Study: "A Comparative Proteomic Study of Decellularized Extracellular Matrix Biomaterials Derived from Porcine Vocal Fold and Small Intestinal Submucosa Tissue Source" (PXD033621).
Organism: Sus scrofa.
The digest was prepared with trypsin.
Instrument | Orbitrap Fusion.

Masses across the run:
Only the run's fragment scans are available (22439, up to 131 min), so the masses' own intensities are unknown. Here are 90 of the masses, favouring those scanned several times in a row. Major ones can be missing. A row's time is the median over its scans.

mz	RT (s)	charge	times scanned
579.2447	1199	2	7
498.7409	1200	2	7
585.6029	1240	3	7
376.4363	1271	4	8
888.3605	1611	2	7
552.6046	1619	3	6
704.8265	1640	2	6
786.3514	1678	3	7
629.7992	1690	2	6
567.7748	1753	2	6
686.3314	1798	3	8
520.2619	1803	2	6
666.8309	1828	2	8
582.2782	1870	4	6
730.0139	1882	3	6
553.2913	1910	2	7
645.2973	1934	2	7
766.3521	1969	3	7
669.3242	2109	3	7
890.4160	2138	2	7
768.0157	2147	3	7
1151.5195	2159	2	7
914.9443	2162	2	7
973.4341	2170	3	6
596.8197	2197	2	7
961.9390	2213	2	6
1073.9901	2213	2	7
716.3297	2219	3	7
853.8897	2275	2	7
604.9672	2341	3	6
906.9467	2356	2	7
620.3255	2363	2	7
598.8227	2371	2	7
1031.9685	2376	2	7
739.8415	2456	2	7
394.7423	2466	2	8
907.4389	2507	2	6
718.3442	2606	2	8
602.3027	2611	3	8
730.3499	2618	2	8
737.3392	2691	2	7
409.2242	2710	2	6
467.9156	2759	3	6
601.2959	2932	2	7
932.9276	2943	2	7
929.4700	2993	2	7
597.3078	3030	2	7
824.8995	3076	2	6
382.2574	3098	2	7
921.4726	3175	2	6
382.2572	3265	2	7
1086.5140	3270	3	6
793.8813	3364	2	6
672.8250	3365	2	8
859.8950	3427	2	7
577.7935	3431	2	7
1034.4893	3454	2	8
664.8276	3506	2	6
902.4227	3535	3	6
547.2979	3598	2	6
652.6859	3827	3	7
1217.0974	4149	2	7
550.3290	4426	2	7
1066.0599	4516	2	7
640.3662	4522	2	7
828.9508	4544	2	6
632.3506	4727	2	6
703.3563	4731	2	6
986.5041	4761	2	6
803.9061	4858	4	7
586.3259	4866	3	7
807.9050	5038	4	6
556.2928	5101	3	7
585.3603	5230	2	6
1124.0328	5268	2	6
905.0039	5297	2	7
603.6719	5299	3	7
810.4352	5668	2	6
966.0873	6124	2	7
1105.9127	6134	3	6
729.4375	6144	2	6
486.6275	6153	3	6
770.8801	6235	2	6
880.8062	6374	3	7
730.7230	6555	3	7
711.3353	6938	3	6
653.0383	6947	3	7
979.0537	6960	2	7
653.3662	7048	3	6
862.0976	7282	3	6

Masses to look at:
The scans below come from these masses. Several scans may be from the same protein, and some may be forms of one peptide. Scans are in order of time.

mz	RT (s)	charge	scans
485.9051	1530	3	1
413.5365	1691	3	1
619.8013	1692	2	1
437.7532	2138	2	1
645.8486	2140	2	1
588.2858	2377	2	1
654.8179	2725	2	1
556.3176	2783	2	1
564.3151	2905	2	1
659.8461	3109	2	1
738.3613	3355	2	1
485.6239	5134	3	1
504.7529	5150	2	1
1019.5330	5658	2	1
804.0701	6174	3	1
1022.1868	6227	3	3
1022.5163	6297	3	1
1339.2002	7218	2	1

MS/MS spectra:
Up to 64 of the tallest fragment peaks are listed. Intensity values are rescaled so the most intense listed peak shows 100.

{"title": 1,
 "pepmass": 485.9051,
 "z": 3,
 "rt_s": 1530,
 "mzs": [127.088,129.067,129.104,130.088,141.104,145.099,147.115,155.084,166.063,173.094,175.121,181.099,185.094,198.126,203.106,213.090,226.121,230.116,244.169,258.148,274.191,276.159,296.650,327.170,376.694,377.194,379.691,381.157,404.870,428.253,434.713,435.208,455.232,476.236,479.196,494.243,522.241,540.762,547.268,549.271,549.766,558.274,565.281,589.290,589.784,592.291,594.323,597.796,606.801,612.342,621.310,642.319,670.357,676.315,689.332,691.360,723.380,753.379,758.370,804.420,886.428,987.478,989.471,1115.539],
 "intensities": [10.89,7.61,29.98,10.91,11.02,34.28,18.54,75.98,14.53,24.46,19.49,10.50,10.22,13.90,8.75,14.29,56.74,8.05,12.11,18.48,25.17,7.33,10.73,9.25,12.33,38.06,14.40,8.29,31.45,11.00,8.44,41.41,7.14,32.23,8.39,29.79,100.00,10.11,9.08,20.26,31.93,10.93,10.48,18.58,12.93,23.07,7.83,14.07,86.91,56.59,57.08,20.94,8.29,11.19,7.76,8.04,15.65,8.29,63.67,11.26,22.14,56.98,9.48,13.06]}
Peak assignments: y1 +R at 175.121 | y3 +P(+15.99)M(+15.99) at 435.208 | y4 +S at 522.241 | y5 +V at 621.310 | y6 +H at 758.370 | y6²⁺ at 379.691 | y7 +Q at 886.428 | y8 +T at 987.478 | y8²⁺ at 494.243 | y9 +Q at 1115.539 | y9²⁺ at 558.274 | y10²⁺ +P at 606.801 | y10³⁺ at 404.870 | y11²⁺ +A at 642.319 | b2 +AT at 173.094 | y7-H2O²⁺ at 434.713 | y9-H2O²⁺ at 549.271 | y9-NH3²⁺ at 549.766 | y10-H2O²⁺ at 597.796 | b2-H2O at 155.084 | b3-H2O at 226.121 | a2 at 145.099 | int(QT) at 230.116 | int(PQT) at 327.170 | int(PQTQ) at 455.232 | int(PQTQH) at 592.291 | int(PQTQHV) at 691.360
ID: ATAPQTQHVSP(+15.99)M(+15.99)R, probability 0.75 or something else, probability 0.25

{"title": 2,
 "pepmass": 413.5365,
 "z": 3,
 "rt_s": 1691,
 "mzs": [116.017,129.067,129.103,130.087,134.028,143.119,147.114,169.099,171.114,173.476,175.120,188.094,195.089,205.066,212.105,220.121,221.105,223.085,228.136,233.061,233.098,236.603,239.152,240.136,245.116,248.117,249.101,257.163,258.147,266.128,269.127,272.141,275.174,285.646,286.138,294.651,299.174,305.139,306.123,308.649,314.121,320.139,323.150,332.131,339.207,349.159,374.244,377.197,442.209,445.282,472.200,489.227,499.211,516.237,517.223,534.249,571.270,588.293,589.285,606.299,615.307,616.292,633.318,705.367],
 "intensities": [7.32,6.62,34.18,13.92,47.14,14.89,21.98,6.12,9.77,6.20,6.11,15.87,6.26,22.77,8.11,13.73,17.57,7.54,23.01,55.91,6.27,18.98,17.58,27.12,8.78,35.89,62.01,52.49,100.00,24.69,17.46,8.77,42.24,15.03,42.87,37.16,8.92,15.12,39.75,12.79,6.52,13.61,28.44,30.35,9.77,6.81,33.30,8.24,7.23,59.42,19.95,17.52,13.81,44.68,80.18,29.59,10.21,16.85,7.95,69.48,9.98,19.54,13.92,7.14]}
Peak assignments: y1 +K at 147.114 | y2 +Q at 275.174 | y3 +V at 374.244 | y4 +A at 445.282 | y5 +C(+58.01) at 606.299 | y6 +V at 705.367 | b2 +QH at 266.128 | b3 +G at 323.150 | b5 +PN at 534.249 | b6 +V at 633.318 | y1-H2O at 129.103 | y1-NH3 at 130.087 | y2-H2O at 257.163 | y2-NH3 at 258.147 | b2-H2O at 248.117 | b2-NH3 at 249.101 | b3-H2O at 305.139 | b3-NH3 at 306.123 | b5-H2O at 516.237 | b5-NH3 at 517.223 | b6-H2O at 615.307 | b6-NH3 at 616.292 | b6-NH3²⁺ at 308.649 | int(AV-CO) at 143.119 | int(AV) at 171.114 | int(HG) at 195.089 | int(C(+58.01)A-CO) at 205.066 | int(PN) at 212.105 | int(VQ) at 228.136 | int(C(+58.01)A) at 233.061 | int(GPN) at 269.127 | int(AVQ) at 299.174 | int(VC(+58.01)A) at 332.131
ID: QHGPNVC(+58.01)AVQK, probability 0.99

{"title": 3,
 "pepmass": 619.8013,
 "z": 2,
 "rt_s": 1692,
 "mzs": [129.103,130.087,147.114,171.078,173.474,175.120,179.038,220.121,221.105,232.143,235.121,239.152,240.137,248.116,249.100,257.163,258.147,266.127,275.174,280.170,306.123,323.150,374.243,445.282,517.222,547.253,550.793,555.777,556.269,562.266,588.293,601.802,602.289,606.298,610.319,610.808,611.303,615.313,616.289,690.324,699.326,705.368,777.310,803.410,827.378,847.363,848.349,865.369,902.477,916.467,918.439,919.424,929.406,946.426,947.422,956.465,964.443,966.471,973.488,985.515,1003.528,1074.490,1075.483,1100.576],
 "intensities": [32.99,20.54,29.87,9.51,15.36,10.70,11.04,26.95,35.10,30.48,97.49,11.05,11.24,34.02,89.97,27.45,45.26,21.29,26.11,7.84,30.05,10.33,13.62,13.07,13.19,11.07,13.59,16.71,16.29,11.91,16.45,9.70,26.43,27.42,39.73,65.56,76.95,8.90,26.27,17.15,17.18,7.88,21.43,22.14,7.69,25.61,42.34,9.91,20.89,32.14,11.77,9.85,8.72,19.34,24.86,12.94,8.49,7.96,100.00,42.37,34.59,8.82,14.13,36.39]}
The same neutral mass as scan 2, at another charge and at about the same time. Shared peaks include that scan's b2, b3, y1, y2, y3, y4, y5 and y6.
Peak assignments: y1 +K at 147.114 | y2 +Q at 275.174 | y3 +V at 374.243 | y4 +A at 445.282 | y5 +C(+58.01) at 606.298 | y6 +V at 705.368 | y8 +PN at 916.467 | y9 +G at 973.488 | y10²⁺ +H at 555.777 | b2 +QH at 266.127 | b3 +G at 323.150 | b8 at 865.369 | b9 +V at 964.443 | y1-H2O at 129.103 | y1-NH3 at 130.087 | y2-H2O at 257.163 | y2-NH3 at 258.147 | y9-NH3 at 956.465 | b2-H2O at 248.116 | b2-NH3 at 249.100 | b3-NH3 at 306.123 | b5-NH3 at 517.222 | b6-H2O at 615.313 | b6-NH3 at 616.289 | b7-NH3 at 777.310 | b8-H2O at 847.363 | b8-NH3 at 848.349 | b9-H2O at 946.426 | b9-NH3 at 947.422 | b10-H2O at 1074.490 | b10-NH3 at 1075.483 | parent-H2O²⁺ at 610.808
ID: QHGPNVC(+58.01)AVQK, probability 0.99

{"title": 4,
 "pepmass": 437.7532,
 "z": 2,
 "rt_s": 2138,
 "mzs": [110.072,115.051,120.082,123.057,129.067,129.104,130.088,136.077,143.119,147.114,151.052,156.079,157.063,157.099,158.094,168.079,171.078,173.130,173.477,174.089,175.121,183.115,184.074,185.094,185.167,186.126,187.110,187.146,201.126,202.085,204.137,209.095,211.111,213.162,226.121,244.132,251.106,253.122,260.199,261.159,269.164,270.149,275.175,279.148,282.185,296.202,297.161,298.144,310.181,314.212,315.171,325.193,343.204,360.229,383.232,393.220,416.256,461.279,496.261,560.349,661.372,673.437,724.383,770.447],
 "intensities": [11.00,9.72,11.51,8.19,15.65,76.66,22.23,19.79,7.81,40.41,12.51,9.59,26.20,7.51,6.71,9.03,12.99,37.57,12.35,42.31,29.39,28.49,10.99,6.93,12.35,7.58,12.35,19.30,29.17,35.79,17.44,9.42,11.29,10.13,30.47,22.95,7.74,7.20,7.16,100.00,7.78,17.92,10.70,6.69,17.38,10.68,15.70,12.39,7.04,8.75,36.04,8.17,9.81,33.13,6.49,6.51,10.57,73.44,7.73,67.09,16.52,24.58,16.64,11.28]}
Peak assignments: y1 +K at 147.114 | y2 +N at 261.159 | y3 +V at 360.229 | y4 +T at 461.279 | y5 +V at 560.349 | y6 +L at 673.437 | b2 +NS at 202.085 | b3 +L at 315.171 | y1-H2O at 129.104 | y1-NH3 at 130.088 | y2-NH3 at 244.132 | y3-NH3 at 343.204 | b2-H2O at 184.074 | b3-H2O at 297.161 | b3-NH3 at 298.144 | a2 at 174.089 | int(SL-CO) at 173.130 | int(SL-H2O) at 183.115 | int(LV-CO) at 185.167 | int(SL) at 201.126 | int(LV) at 213.162 | int(LVT-H2O) at 296.202 | int(LVT) at 314.212
ID: NSLVTVNK, probability 0.99

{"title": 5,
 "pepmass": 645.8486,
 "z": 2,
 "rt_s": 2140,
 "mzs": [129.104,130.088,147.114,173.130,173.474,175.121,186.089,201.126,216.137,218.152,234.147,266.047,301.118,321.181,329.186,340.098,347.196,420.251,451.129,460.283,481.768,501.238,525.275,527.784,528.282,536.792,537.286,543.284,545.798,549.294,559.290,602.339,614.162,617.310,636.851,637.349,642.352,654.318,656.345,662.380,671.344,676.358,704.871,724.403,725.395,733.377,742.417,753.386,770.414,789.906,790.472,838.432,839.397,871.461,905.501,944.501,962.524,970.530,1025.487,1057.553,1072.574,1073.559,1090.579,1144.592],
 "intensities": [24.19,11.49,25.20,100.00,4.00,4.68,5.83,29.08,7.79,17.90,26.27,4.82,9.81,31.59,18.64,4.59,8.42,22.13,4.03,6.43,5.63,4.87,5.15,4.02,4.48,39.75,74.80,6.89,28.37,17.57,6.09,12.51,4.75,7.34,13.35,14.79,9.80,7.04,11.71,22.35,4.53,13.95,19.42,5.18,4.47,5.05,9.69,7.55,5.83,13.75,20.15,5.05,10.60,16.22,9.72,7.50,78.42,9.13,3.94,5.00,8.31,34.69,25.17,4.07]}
Peak assignments: y1 +K at 147.114 | y2 +S at 234.147 | y3 +S at 321.181 | y4 +V at 420.251 | y5 +E at 549.294 | y6 +L at 662.380 | y7 +K at 790.472 | y8 +D at 905.501 | y9 +G at 962.524 | y9²⁺ at 481.768 | y10 +Q at 1090.579 | y10²⁺ at 545.798 | y11²⁺ +L at 602.339 | b2 +SL at 201.126 | b3 +Q at 329.186 | b5 +GD at 501.238 | b7 +KL at 742.417 | b8 +E at 871.461 | b9 +V at 970.530 | b10 +S at 1057.553 | b11 +S at 1144.592 | y1-H2O at 129.104 | y1-NH3 at 130.088 | y2-H2O at 216.137 | y10-H2O at 1072.574 | y10-NH3 at 1073.559 | y10-H2O²⁺ at 536.792 | y10-NH3²⁺ at 537.286 | b7-H2O at 724.403 | b7-NH3 at 725.395 | a2 at 173.130 | parent-H2O²⁺ at 636.851 | parent-NH3²⁺ at 637.349 | int(QG) at 186.089 | int(QGD) at 301.118
ID: SLQGDKLEVSSK, probability 0.99

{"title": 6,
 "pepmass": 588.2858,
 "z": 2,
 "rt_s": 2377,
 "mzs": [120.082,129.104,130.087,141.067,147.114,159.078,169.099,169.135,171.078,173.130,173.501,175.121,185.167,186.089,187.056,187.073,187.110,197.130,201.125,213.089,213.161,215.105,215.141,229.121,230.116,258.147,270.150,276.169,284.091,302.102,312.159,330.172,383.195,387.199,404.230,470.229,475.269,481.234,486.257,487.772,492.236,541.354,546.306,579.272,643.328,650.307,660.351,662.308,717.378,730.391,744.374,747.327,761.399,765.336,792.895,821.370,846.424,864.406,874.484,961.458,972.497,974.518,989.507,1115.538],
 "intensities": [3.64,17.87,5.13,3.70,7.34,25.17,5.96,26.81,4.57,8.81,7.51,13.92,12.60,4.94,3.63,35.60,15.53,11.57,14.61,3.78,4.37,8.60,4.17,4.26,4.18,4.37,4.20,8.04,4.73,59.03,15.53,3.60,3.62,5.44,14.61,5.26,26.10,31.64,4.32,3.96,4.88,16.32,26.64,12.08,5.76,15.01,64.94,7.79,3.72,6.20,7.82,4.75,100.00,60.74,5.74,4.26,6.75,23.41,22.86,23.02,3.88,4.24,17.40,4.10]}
Peak assignments: y1 +R at 175.121 | y2 +T at 276.169 | y3 +Q at 404.230 | y4 +A at 475.269 | y5 +A at 546.306 | y6 +N at 660.351 | y7 +T at 761.399 | y8 +L at 874.484 | y9 +D at 989.507 | b2 +DA at 187.073 | b3 +D at 302.102 | y3-NH3 at 387.199 | y6-NH3 at 643.328 | y7-NH3 at 744.374 | y9-H2O²⁺ at 486.257 | b3-H2O at 284.091 | a2 at 159.078 | int(NA) at 186.089 | int(LT-H2O) at 197.130 | int(DL-CO) at 201.125 | int(LT) at 215.141 | int(DL) at 229.121 | int(QT) at 230.116 | int(DLT-H2O) at 312.159 | int(DLT) at 330.172
ID: DADLTNAAQTR, probability 0.99

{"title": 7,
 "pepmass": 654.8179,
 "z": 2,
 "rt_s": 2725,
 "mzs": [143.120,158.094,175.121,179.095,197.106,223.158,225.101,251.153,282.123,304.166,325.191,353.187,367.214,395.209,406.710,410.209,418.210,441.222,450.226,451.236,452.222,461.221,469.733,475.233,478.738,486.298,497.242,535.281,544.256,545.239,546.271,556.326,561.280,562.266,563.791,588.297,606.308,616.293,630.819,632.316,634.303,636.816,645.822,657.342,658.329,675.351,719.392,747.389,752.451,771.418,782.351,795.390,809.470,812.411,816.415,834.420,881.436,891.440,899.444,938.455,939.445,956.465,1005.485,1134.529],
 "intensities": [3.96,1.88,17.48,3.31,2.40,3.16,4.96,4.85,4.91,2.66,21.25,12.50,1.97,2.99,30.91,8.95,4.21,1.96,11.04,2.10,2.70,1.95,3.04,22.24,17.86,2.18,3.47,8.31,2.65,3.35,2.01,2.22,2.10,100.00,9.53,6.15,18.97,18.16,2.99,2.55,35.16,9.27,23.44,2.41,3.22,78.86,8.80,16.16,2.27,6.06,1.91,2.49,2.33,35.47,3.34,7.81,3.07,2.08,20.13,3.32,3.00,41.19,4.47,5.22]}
Peak assignments: y1 +R at 175.121 | y2 +E at 304.166 | y3 +N at 418.210 | y4 +G at 475.233 | y5 +S at 562.266 | y6 +L at 675.351 | y7 +H at 812.411 | y7²⁺ at 406.710 | y8 +S at 899.444 | y8²⁺ at 450.226 | y9 +G at 956.465 | y9²⁺ at 478.738 | y10²⁺ +L at 535.281 | y11²⁺ +G at 563.791 | b4 at 353.187 | b5 +G at 410.209 | b6 +S at 497.242 | b7 +H at 634.303 | b8 +L at 747.389 | b9 +S at 834.420 | b10 +G at 891.440 | b11 +N at 1005.485 | b12 +E at 1134.529 | y1-NH3 at 158.094 | y5-H2O at 544.256 | y5-NH3 at 545.239 | y6-H2O at 657.342 | y6-NH3 at 658.329 | y7-NH3 at 795.390 | y8-H2O at 881.436 | y8-H2O²⁺ at 441.222 | y9-H2O at 938.455 | y9-NH3 at 939.445 | y9-H2O²⁺ at 469.733 | b7-H2O at 616.293 | b9-H2O at 816.415 | a4 at 325.191 | a7 at 606.308 | a8 at 719.392 | parent-H2O²⁺ at 645.822 | int(SH-CO) at 197.106 | int(HL-CO) at 223.158 | int(SH) at 225.101 | int(HL) at 251.153 | int(GSH) at 282.123 | int(LGSH) at 395.209
ID: (-17.03)-QAGLGSHLSGNER, probability 0.99

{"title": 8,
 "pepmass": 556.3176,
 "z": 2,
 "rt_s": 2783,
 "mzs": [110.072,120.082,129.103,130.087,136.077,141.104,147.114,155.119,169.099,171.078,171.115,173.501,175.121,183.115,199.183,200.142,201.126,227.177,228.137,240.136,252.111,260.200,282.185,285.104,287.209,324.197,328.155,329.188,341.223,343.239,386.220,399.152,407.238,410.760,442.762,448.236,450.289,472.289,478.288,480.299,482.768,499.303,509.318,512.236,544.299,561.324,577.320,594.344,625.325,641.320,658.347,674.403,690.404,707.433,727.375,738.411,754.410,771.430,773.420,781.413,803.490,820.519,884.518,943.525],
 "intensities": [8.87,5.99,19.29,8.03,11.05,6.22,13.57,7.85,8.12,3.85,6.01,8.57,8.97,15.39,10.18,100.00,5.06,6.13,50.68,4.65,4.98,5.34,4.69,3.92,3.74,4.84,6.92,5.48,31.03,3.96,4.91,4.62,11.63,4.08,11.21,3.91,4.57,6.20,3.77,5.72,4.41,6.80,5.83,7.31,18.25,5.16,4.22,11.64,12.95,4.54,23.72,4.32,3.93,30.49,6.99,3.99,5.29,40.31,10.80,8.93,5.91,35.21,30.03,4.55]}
Peak assignments: y1 +K at 147.114 | y2 +I at 260.200 | y3 +M(+15.99) at 407.238 | y4 +H at 544.299 | y5 +N at 658.347 | y6 +L at 771.430 | y6²⁺ at 386.220 | y7 +L at 884.518 | y7²⁺ at 442.762 | y8²⁺ +L at 499.303 | b2 +NL at 228.137 | b3 +L at 341.223 | y1-H2O at 129.103 | y1-NH3 at 130.087 | y3-CH4SO at 343.239 | y4-CH4SO at 480.299 | y5-CH4SO at 594.344 | y5-NH3 at 641.320 | y6-CH4SO at 707.433 | y6-NH3 at 754.410 | y7-CH4SO at 820.519 | y7-CH4SO²⁺ at 410.760 | b3-NH3 at 324.197 | a2 at 200.142 | int(LL-CO) at 199.183 | int(LL) at 227.177 | int(NH) at 252.111 | int(HM(+15.99)) at 285.104 | int(NHM(+15.99)) at 399.152 | int(LNHM(+15.99)) at 512.236 | immonium H at 110.072
ID: NLLLNHM(+15.99)IK, probability 0.99

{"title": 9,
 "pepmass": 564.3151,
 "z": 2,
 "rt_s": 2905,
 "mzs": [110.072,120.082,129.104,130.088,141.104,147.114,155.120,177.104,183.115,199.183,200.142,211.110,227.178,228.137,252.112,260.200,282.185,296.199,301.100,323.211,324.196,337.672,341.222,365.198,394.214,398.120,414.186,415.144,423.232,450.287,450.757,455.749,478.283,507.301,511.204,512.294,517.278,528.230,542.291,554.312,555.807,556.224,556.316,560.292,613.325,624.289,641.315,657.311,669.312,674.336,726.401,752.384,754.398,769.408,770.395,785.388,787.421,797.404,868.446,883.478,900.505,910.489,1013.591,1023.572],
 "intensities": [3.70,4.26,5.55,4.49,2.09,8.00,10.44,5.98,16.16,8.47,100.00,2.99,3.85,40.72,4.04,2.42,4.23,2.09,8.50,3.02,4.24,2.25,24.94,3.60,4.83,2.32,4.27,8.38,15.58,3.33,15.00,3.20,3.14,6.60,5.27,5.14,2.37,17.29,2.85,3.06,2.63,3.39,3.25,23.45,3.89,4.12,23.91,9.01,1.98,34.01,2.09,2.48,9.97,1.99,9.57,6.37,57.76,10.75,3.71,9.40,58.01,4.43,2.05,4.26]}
Relative to scan 8, the neutral mass is about 16.00 Da heavier. Recurring here: that scan's b2, b3, y1 and y2. Moved by the same mass, divided by the ion's charge: scan 8's y3 to 423.232, y4 to 560.292, y5 to 674.336, y6 to 787.421, y6²⁺ to 394.214.
Peak assignments: y1 +K at 147.114 | y2 +I at 260.200 | y3 +M(+31.99) at 423.232 | y4 +H at 560.292 | y5 +N at 674.336 | y5²⁺ at 337.672 | y6 +L at 787.421 | y6²⁺ at 394.214 | y7 +L at 900.505 | y7²⁺ at 450.757 | y8 +L at 1013.591 | y8²⁺ at 507.301 | b2 +NL at 228.137 | b3 +L at 341.222 | b7 at 868.446 | y1-H2O at 129.104 | y1-NH3 at 130.088 | y5-NH3 at 657.311 | y6-NH3 at 770.395 | y7-NH3 at 883.478 | b2-NH3 at 211.110 | b3-H2O at 323.211 | b3-NH3 at 324.196 | a2 at 200.142 | parent-NH3²⁺ at 555.807 | int(LL-CO) at 199.183 | int(LL) at 227.178 | int(NH) at 252.112 | int(HM(+31.99)) at 301.100 | int(LNH) at 365.198 | int(HM(+31.99)I) at 414.186 | int(NHM(+31.99)) at 415.144 | int(LLNH) at 478.283 | int(LNHM(+31.99)) at 528.230 | immonium H at 110.072
ID: NLLLNHM(+31.99)IK, probability 0.90

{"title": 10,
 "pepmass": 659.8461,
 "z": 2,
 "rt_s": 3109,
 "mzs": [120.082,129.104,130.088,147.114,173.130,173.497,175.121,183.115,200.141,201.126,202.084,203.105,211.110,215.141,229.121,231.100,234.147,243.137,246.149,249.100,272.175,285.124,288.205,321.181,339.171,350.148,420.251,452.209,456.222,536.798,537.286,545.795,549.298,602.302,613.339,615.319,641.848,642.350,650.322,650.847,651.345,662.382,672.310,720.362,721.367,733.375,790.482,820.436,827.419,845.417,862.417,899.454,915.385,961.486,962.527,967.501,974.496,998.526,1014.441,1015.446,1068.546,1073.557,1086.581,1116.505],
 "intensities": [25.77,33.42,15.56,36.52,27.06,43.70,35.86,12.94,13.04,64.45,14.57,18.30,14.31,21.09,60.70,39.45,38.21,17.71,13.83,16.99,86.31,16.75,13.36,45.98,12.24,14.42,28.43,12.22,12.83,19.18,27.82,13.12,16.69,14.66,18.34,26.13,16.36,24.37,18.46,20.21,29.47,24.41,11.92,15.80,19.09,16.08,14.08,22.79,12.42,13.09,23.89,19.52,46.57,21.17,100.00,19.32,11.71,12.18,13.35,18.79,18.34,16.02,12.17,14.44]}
Relative to scan 5, this peptide measures about 27.99 Da heavier. Recurring here: scan 5's y2, y3, y4, y5, y6, y7, y9 and y10²⁺. Shifted by that mass: scan 5's b2 to 229.121, b8 to 899.454, b9 to 998.526.
Peak assignments: y1 +K at 147.114 | y2 +S at 234.147 | y3 +S at 321.181 | y4 +V at 420.251 | y5 +E at 549.298 | y6 +L at 662.382 | y7 +K at 790.482 | y9 +GD at 962.527 | y10²⁺ +Q at 545.795 | b2 +S(+27.99)L at 229.121 | b8 at 899.454 | b9 +V at 998.526 | y1-H2O at 129.104 | y1-NH3 at 130.088 | y10-NH3 at 1073.557 | y10-H2O²⁺ at 536.798 | y10-NH3²⁺ at 537.286 | b2-H2O at 211.110 | b3-H2O at 339.171 | a2 at 201.126 | parent-H2O²⁺ at 650.847 | parent-NH3²⁺ at 651.345
ID: S(+27.99)LQGDKLEVSSK, probability 0.55 or (+27.99)-SLQGDKLEVSSK, probability 0.30 or something else, probability 0.15

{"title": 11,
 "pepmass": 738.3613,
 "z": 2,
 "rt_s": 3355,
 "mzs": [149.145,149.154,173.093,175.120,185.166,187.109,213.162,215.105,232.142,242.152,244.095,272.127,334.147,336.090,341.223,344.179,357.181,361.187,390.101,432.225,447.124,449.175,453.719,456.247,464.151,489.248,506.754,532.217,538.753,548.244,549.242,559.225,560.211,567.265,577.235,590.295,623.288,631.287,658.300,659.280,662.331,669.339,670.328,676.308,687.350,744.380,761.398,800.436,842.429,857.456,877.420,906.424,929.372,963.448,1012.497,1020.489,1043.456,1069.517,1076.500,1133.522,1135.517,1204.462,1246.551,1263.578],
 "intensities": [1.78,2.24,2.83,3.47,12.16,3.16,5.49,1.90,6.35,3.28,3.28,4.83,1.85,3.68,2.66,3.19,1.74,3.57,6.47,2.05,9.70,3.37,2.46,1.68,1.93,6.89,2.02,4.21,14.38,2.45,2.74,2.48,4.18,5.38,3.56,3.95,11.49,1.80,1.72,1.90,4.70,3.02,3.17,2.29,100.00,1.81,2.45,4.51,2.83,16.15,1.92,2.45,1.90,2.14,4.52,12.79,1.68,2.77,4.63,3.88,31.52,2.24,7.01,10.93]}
Peak assignments: y1 +R at 175.120 | y2 +G at 232.142 | y3 +E at 361.187 | y4 +A at 432.225 | y5 +G at 489.248 | y6 +T at 590.295 | y7 +P at 687.350 | y7²⁺ at 344.179 | y8 +L at 800.436 | y9 +G at 857.456 | y10 +M(+31.99) at 1020.489 | y11 +D at 1135.517 | y12 +Q at 1263.578 | b2 +VL at 213.162 | b3 +Q at 341.223 | b4 +D at 456.247 | b6 +M(+31.99)G at 676.308 | y7-H2O at 669.339 | y7-NH3 at 670.328 | y12-NH3 at 1246.551 | y12-H2O²⁺ at 623.288 | b6-H2O at 658.300 | b6-NH3 at 659.280 | a2 at 185.166 | int(LQ) at 242.152 | int(QD) at 244.095 | int(M(+31.99)GL) at 334.147 | int(DM(+31.99)G) at 336.090 | int(LQD) at 357.181 | int(DM(+31.99)GL) at 449.175 | int(QDM(+31.99)G) at 464.151
ID: VLQDM(+31.99)GLPTGAEGR, probability 0.90

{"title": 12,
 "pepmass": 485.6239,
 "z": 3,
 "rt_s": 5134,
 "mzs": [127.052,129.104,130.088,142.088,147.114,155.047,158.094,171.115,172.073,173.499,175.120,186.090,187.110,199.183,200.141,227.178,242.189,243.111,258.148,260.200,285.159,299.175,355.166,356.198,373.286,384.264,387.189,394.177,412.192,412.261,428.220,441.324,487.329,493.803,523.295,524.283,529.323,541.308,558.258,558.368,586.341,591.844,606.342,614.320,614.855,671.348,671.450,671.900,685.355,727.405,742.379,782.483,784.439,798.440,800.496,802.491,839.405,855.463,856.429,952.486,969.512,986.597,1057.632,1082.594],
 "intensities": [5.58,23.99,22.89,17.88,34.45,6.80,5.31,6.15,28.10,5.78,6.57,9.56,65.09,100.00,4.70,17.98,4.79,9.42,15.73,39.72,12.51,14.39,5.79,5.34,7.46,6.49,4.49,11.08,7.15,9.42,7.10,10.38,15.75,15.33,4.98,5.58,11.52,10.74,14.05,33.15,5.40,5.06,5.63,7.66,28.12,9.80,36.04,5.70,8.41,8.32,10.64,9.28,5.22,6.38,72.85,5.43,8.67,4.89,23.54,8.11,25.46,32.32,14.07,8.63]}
Peak assignments: y1 +K at 147.114 | y2 +L at 260.200 | y3 +I at 373.286 | y4 +N at 487.329 | y5 +A at 558.368 | y6 +L at 671.450 | y7 +E at 800.496 | y8 +K(+58.01) at 986.597 | y8²⁺ at 493.803 | y9 +A at 1057.632 | y9²⁺ at 529.323 | y10²⁺ +N at 586.341 | y11²⁺ +G at 614.855 | b2 +LL at 227.178 | b10 at 1082.594 | y1-H2O at 129.104 | y1-NH3 at 130.088 | y2-H2O at 242.189 | y7-H2O at 782.483 | y11-NH3²⁺ at 606.342 | a2 at 199.183 | int(NA-CO) at 158.094 | int(LG) at 171.115 | int(GN) at 172.073 | int(NA) at 186.090 | int(GNA) at 243.111 | int(AK(+58.01)) at 258.148 | int(LGN) at 285.159 | int(LAN) at 299.175 | int(LGNA) at 356.198 | int(AK(+58.01)E) at 387.189 | int(LANI) at 412.261 | int(ELAN) at 428.220
ID: LLGNAK(+58.01)ELANILK, probability 0.75 or something else, probability 0.25

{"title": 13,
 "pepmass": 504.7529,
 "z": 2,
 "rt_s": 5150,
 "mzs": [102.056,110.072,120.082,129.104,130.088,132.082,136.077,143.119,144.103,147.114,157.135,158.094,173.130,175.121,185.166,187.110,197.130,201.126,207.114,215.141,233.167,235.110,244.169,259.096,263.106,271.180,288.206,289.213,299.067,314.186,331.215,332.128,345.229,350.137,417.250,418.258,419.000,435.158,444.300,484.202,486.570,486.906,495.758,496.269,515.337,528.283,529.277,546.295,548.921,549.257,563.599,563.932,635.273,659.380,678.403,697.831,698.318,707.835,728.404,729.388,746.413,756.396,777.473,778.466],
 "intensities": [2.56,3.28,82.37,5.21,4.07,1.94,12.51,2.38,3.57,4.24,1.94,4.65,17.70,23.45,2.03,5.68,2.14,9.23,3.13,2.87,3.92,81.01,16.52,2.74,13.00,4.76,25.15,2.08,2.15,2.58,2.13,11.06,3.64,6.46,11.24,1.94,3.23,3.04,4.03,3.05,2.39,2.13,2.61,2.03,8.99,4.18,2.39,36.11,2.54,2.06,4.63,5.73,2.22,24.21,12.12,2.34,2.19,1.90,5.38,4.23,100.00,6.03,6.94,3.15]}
Peak assignments: y1 +R at 175.121 | y2 +L at 288.206 | y3 +Q(+0.98) at 417.250 | y4 +E at 546.295 | y5 +L at 659.380 | y6 +S at 746.413 | b2 +DF at 263.106 | b3 +S at 350.137 | y1-NH3 at 158.094 | y2-NH3 at 271.180 | y4-H2O at 528.283 | y6-H2O at 728.404 | y6-NH3 at 729.388 | b3-H2O at 332.128 | a2 at 235.110 | parent-H2O²⁺ at 495.758 | int(SL-CO) at 173.130 | int(SL) at 201.126 | int(EQ(+0.98)) at 259.096 | immonium E at 102.056 | immonium F at 120.082
ID: DFSLEQ(+0.98)LR, probability 0.99

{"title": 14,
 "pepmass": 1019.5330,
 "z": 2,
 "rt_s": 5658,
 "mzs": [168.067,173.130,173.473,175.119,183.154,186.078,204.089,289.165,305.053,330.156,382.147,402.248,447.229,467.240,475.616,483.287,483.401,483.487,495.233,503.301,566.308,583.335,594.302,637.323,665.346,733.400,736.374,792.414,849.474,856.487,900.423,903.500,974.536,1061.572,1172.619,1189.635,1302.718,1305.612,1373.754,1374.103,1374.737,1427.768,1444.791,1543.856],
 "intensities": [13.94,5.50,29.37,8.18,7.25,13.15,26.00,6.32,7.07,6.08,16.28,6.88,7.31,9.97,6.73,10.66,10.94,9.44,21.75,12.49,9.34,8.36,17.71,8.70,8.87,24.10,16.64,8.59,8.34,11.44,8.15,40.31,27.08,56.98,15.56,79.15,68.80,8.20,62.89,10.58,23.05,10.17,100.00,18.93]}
Peak assignments: y1 +R at 175.119 | y2 +N at 289.165 | y3 +L at 402.248 | y4 +T at 503.301 | y6 +TE at 733.400 | y8 +GL at 903.500 | y9 +A at 974.536 | y10 +S at 1061.572 | y11 +Q at 1189.635 | y12 +I at 1302.718 | y13 +A at 1373.754 | y14 +A at 1444.791 | y15 +V at 1543.856 | b3 +FSM(+15.99) at 382.147 | b4 +L at 495.233 | b5 +V at 594.302 | b6 +A at 665.346 | b7 +A at 736.374 | y14-NH3 at 1427.768 | a4 at 467.240 | a5 at 566.308
ID: FSM(+15.99)LVAAIQSAGLTETLNR, probability 0.99

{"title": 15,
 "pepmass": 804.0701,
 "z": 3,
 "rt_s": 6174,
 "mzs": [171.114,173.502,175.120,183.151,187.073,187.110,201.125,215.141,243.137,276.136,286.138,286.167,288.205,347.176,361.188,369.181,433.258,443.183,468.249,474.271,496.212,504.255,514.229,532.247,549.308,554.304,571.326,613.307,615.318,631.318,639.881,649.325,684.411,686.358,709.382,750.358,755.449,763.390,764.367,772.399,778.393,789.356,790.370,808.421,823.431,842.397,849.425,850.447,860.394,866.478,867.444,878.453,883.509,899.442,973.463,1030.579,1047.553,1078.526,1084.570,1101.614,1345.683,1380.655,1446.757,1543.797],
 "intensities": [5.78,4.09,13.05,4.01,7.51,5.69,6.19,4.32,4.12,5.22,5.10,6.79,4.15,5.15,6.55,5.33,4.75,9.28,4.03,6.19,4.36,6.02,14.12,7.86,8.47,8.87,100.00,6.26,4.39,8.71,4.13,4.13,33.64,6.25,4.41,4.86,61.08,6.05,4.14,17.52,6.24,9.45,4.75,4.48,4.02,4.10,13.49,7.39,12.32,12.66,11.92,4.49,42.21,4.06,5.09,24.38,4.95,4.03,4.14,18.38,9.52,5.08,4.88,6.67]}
Peak assignments: y1 +R at 175.120 | y3 +GE at 361.188 | y4 +L at 474.271 | y5 +P at 571.326 | y5²⁺ at 286.167 | y6 +L at 684.411 | y7 +A at 755.449 | y8 +Q at 883.509 | y9 +F at 1030.579 | y10 +A at 1101.614 | y12 +N(+0.98)E at 1345.683 | y13 +T at 1446.757 | y14 +P at 1543.797 | y14²⁺ at 772.399 | b2 +EG at 187.073 | b3 +V at 286.138 | b6 +YTV at 649.325 | b8 +FA at 867.444 | b13 at 1380.655 | y5-NH3 at 554.304 | y8-NH3 at 866.478 | y8-H2O²⁺ at 433.258 | y14-H2O²⁺ at 763.390 | b5-H2O at 532.247 | b6-H2O at 631.318 | b7-H2O at 778.393 | b8-H2O at 849.425 | int(LG) at 171.114 | int(TV) at 201.125 | int(FQ) at 276.136 | int(AFQ) at 347.176 | int(PTN(+0.98)E) at 443.183
ID: EGVYTVFAPTN(+0.98)EAFQALPLGER, probability 0.95

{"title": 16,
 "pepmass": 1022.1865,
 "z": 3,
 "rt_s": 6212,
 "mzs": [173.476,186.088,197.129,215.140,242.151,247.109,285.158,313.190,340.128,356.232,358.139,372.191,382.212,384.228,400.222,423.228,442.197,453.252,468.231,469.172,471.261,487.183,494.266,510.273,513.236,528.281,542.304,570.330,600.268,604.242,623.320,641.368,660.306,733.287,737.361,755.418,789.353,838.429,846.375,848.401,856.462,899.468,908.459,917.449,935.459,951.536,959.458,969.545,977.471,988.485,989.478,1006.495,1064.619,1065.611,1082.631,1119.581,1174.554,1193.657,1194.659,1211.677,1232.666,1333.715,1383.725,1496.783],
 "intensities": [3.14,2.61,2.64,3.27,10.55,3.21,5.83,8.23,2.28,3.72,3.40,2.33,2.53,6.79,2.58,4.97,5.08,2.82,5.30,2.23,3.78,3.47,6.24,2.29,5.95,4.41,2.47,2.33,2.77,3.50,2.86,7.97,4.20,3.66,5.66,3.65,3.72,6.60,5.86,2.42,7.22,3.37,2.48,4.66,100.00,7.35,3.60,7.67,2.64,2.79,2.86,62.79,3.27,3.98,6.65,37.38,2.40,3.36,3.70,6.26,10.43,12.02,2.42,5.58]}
Peak assignments: y3 +FEK at 423.228 | y4 +A at 494.266 | y6 +NE at 737.361 | y8 +PT at 935.459 | y8²⁺ at 468.231 | y9 +A at 1006.495 | y10 +L at 1119.581 | y11 +L at 1232.666 | y12 +T at 1333.715 | y13 +Y at 1496.783 | b3 +AAV at 242.151 | b4 +A at 313.190 | b5 +A at 384.228 | b6 +S at 471.261 | b7 +G at 528.281 | b8 +L at 641.368 | b9 +N at 755.418 | b10 +T at 856.462 | b11 +L at 969.545 | b12 +L at 1082.631 | b13 +E at 1211.677 | b15 +GD at 1383.725 | y8-H2O at 917.449 | y9-H2O at 988.485 | b6-H2O at 453.252 | b7-H2O at 510.273 | b11-H2O at 951.536 | b12-H2O at 1064.619 | b12-NH3 at 1065.611 | b13-H2O at 1193.657 | b13-NH3 at 1194.659 | a5 at 356.232 | int(GQ) at 186.088 | int(TL-H2O) at 197.129 | int(TL) at 215.140 | int(GLN) at 285.158 | int(GDGQ) at 358.139 | int(SGLN) at 372.191 | int(PTNE) at 442.197 | int(PTNEA) at 513.236 | int(PTNEAF) at 660.306
ID: AAVAASGLNTLLEGDGQYTLLAPTNEAFEK, probability 0.99

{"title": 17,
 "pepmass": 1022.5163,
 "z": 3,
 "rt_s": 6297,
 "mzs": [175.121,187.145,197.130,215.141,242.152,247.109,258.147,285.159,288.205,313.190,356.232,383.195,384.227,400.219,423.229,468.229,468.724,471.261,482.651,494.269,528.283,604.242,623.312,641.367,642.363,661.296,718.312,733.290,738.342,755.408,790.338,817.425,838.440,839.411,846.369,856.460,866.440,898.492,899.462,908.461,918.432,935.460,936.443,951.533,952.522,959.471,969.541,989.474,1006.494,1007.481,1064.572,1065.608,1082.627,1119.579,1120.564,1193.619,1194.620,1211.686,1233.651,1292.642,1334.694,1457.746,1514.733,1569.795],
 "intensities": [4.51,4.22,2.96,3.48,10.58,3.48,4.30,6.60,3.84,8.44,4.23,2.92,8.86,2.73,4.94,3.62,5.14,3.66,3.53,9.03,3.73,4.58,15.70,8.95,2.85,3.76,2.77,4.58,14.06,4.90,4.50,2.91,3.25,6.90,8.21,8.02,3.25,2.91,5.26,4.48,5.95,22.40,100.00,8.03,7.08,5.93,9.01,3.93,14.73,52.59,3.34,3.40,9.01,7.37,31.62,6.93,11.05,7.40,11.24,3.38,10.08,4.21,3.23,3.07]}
Relative to scan 16, this peptide measures about 0.99 Da heavier. Shared peaks include scan 16's b8, b9, b10, b11, b12, b13, y3 and y4. Moved by the same mass, divided by the ion's charge: that scan's y6 to 738.342, y8 to 936.443, y8²⁺ to 468.724, y9 to 1007.481, y10 to 1120.564.
Peak assignments: y3 +FEK at 423.229 | y4 +A at 494.269 | y5 +E at 623.312 | y6 +N(+0.98) at 738.342 | y8 +PT at 936.443 | y8²⁺ at 468.724 | y9 +A at 1007.481 | y10 +L at 1120.564 | y11 +L at 1233.651 | y12 +T at 1334.694 | b3 +AAV at 242.152 | b4 +A at 313.190 | b5 +A at 384.227 | b6 +S at 471.261 | b7 +G at 528.283 | b8 +L at 641.367 | b9 +N at 755.408 | b10 +T at 856.460 | b11 +L at 969.541 | b12 +L at 1082.627 | b13 +E at 1211.686 | y2-H2O at 258.147 | y8-H2O at 918.432 | y9-H2O at 989.474 | b10-H2O at 838.440 | b11-H2O at 951.533 | b11-NH3 at 952.522 | b12-NH3 at 1065.608 | a5 at 356.232 | int(TL-CO) at 187.145 | int(TL-H2O) at 197.130 | int(TL) at 215.141 | int(GLN) at 285.159
ID: AAVAASGLNTLLEGDGQYTLLAPTN(+0.98)EAFEK, probability 0.99

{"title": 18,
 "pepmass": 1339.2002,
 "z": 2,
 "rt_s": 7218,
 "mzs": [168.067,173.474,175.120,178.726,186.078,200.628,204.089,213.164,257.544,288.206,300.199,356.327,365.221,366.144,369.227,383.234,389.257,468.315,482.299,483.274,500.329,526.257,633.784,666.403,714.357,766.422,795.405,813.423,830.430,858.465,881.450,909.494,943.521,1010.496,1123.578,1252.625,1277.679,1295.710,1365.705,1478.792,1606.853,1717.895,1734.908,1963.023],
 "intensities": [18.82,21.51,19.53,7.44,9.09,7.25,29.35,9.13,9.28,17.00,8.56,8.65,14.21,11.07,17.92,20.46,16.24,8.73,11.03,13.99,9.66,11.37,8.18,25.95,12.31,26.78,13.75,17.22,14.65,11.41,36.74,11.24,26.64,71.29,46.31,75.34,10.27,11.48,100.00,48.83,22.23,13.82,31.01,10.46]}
Peak assignments: y1 +R at 175.120 | y2 +L at 288.206 | y3 +T at 389.257 | y6 +TFE at 766.422 | y7 +D at 881.450 | y8 +E at 1010.496 | y9 +I at 1123.578 | y10 +E at 1252.625 | y11 +I at 1365.705 | y12 +I at 1478.792 | y13 +Q at 1606.853 | y14 +Q at 1734.908 | y16 +N(+0.98)I at 1963.023 | b2 +VI at 213.164 | b3 +S at 300.199 | b8 at 830.430 | b9 +I at 943.521 | y13-NH3²⁺ at 795.405 | y14-NH3 at 1717.895 | b4-H2O at 383.234 | b5-H2O at 482.299 | b8-NH3 at 813.423 | b12-NH3 at 1295.710
ID: VISTVTNN(+0.98)IQQIIEIEDTFETLR, probability 0.90 or VISTVTN(+0.98)NIQQIIEIEDTFETLR, probability 0.05

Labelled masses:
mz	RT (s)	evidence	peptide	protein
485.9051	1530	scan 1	ATAPQTQHVSP(+15.99)M(+15.99)R (uncertain)	Elongation factor 1-delta (A0A8D1SE06), if the peptide is right
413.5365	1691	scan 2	QHGPNVC(+58.01)AVQK	TGFBI
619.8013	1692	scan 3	QHGPNVC(+58.01)AVQK	TGFBI
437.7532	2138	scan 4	NSLVTVNK	TGFBI
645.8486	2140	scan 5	SLQGDKLEVSSK	TGFBI
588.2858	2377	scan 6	DADLTNAAQTR	GFUS
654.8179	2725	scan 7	(-17.03)-QAGLGSHLSGNER	TGFBI
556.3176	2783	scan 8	NLLLNHM(+15.99)IK	TGFBI
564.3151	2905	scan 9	NLLLNHM(+31.99)IK	TGFBI
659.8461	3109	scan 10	S(+27.99)LQGDKLEVSSK (site uncertain)	TGFBI
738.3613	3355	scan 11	VLQDM(+31.99)GLPTGAEGR	ILF3
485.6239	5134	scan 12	LLGNAK(+58.01)ELANILK (uncertain)	TGFBI, if the peptide is right
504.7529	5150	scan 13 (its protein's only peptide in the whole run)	DFSLEQ(+0.98)LR	PGRMC2 (rests on one peptide)
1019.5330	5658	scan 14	FSM(+15.99)LVAAIQSAGLTETLNR	TGFBI
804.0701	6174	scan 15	EGVYTVFAPTN(+0.98)EAFQALPLGER	TGFBI
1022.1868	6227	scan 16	AAVAASGLNTLLEGDGQYTLLAPTNEAFEK	a variant or close relative of TGFBI
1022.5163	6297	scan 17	AAVAASGLNTLLEGDGQYTLLAPTN(+0.98)EAFEK	a variant or close relative of TGFBI
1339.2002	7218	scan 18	VISTVTNN(+0.98)IQQIIEIEDTFETLR (site uncertain)	TGFBI

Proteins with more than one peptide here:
- Scans 2, 3, 4, 5, 7, 8, 9, 10, 14, 15, 16, 17 and 18: 9 peptides of Transforming growth factor-beta-induced protein ig-h3 (TGFBI, O11780) or of its close relatives. Scan 12 may belong here too.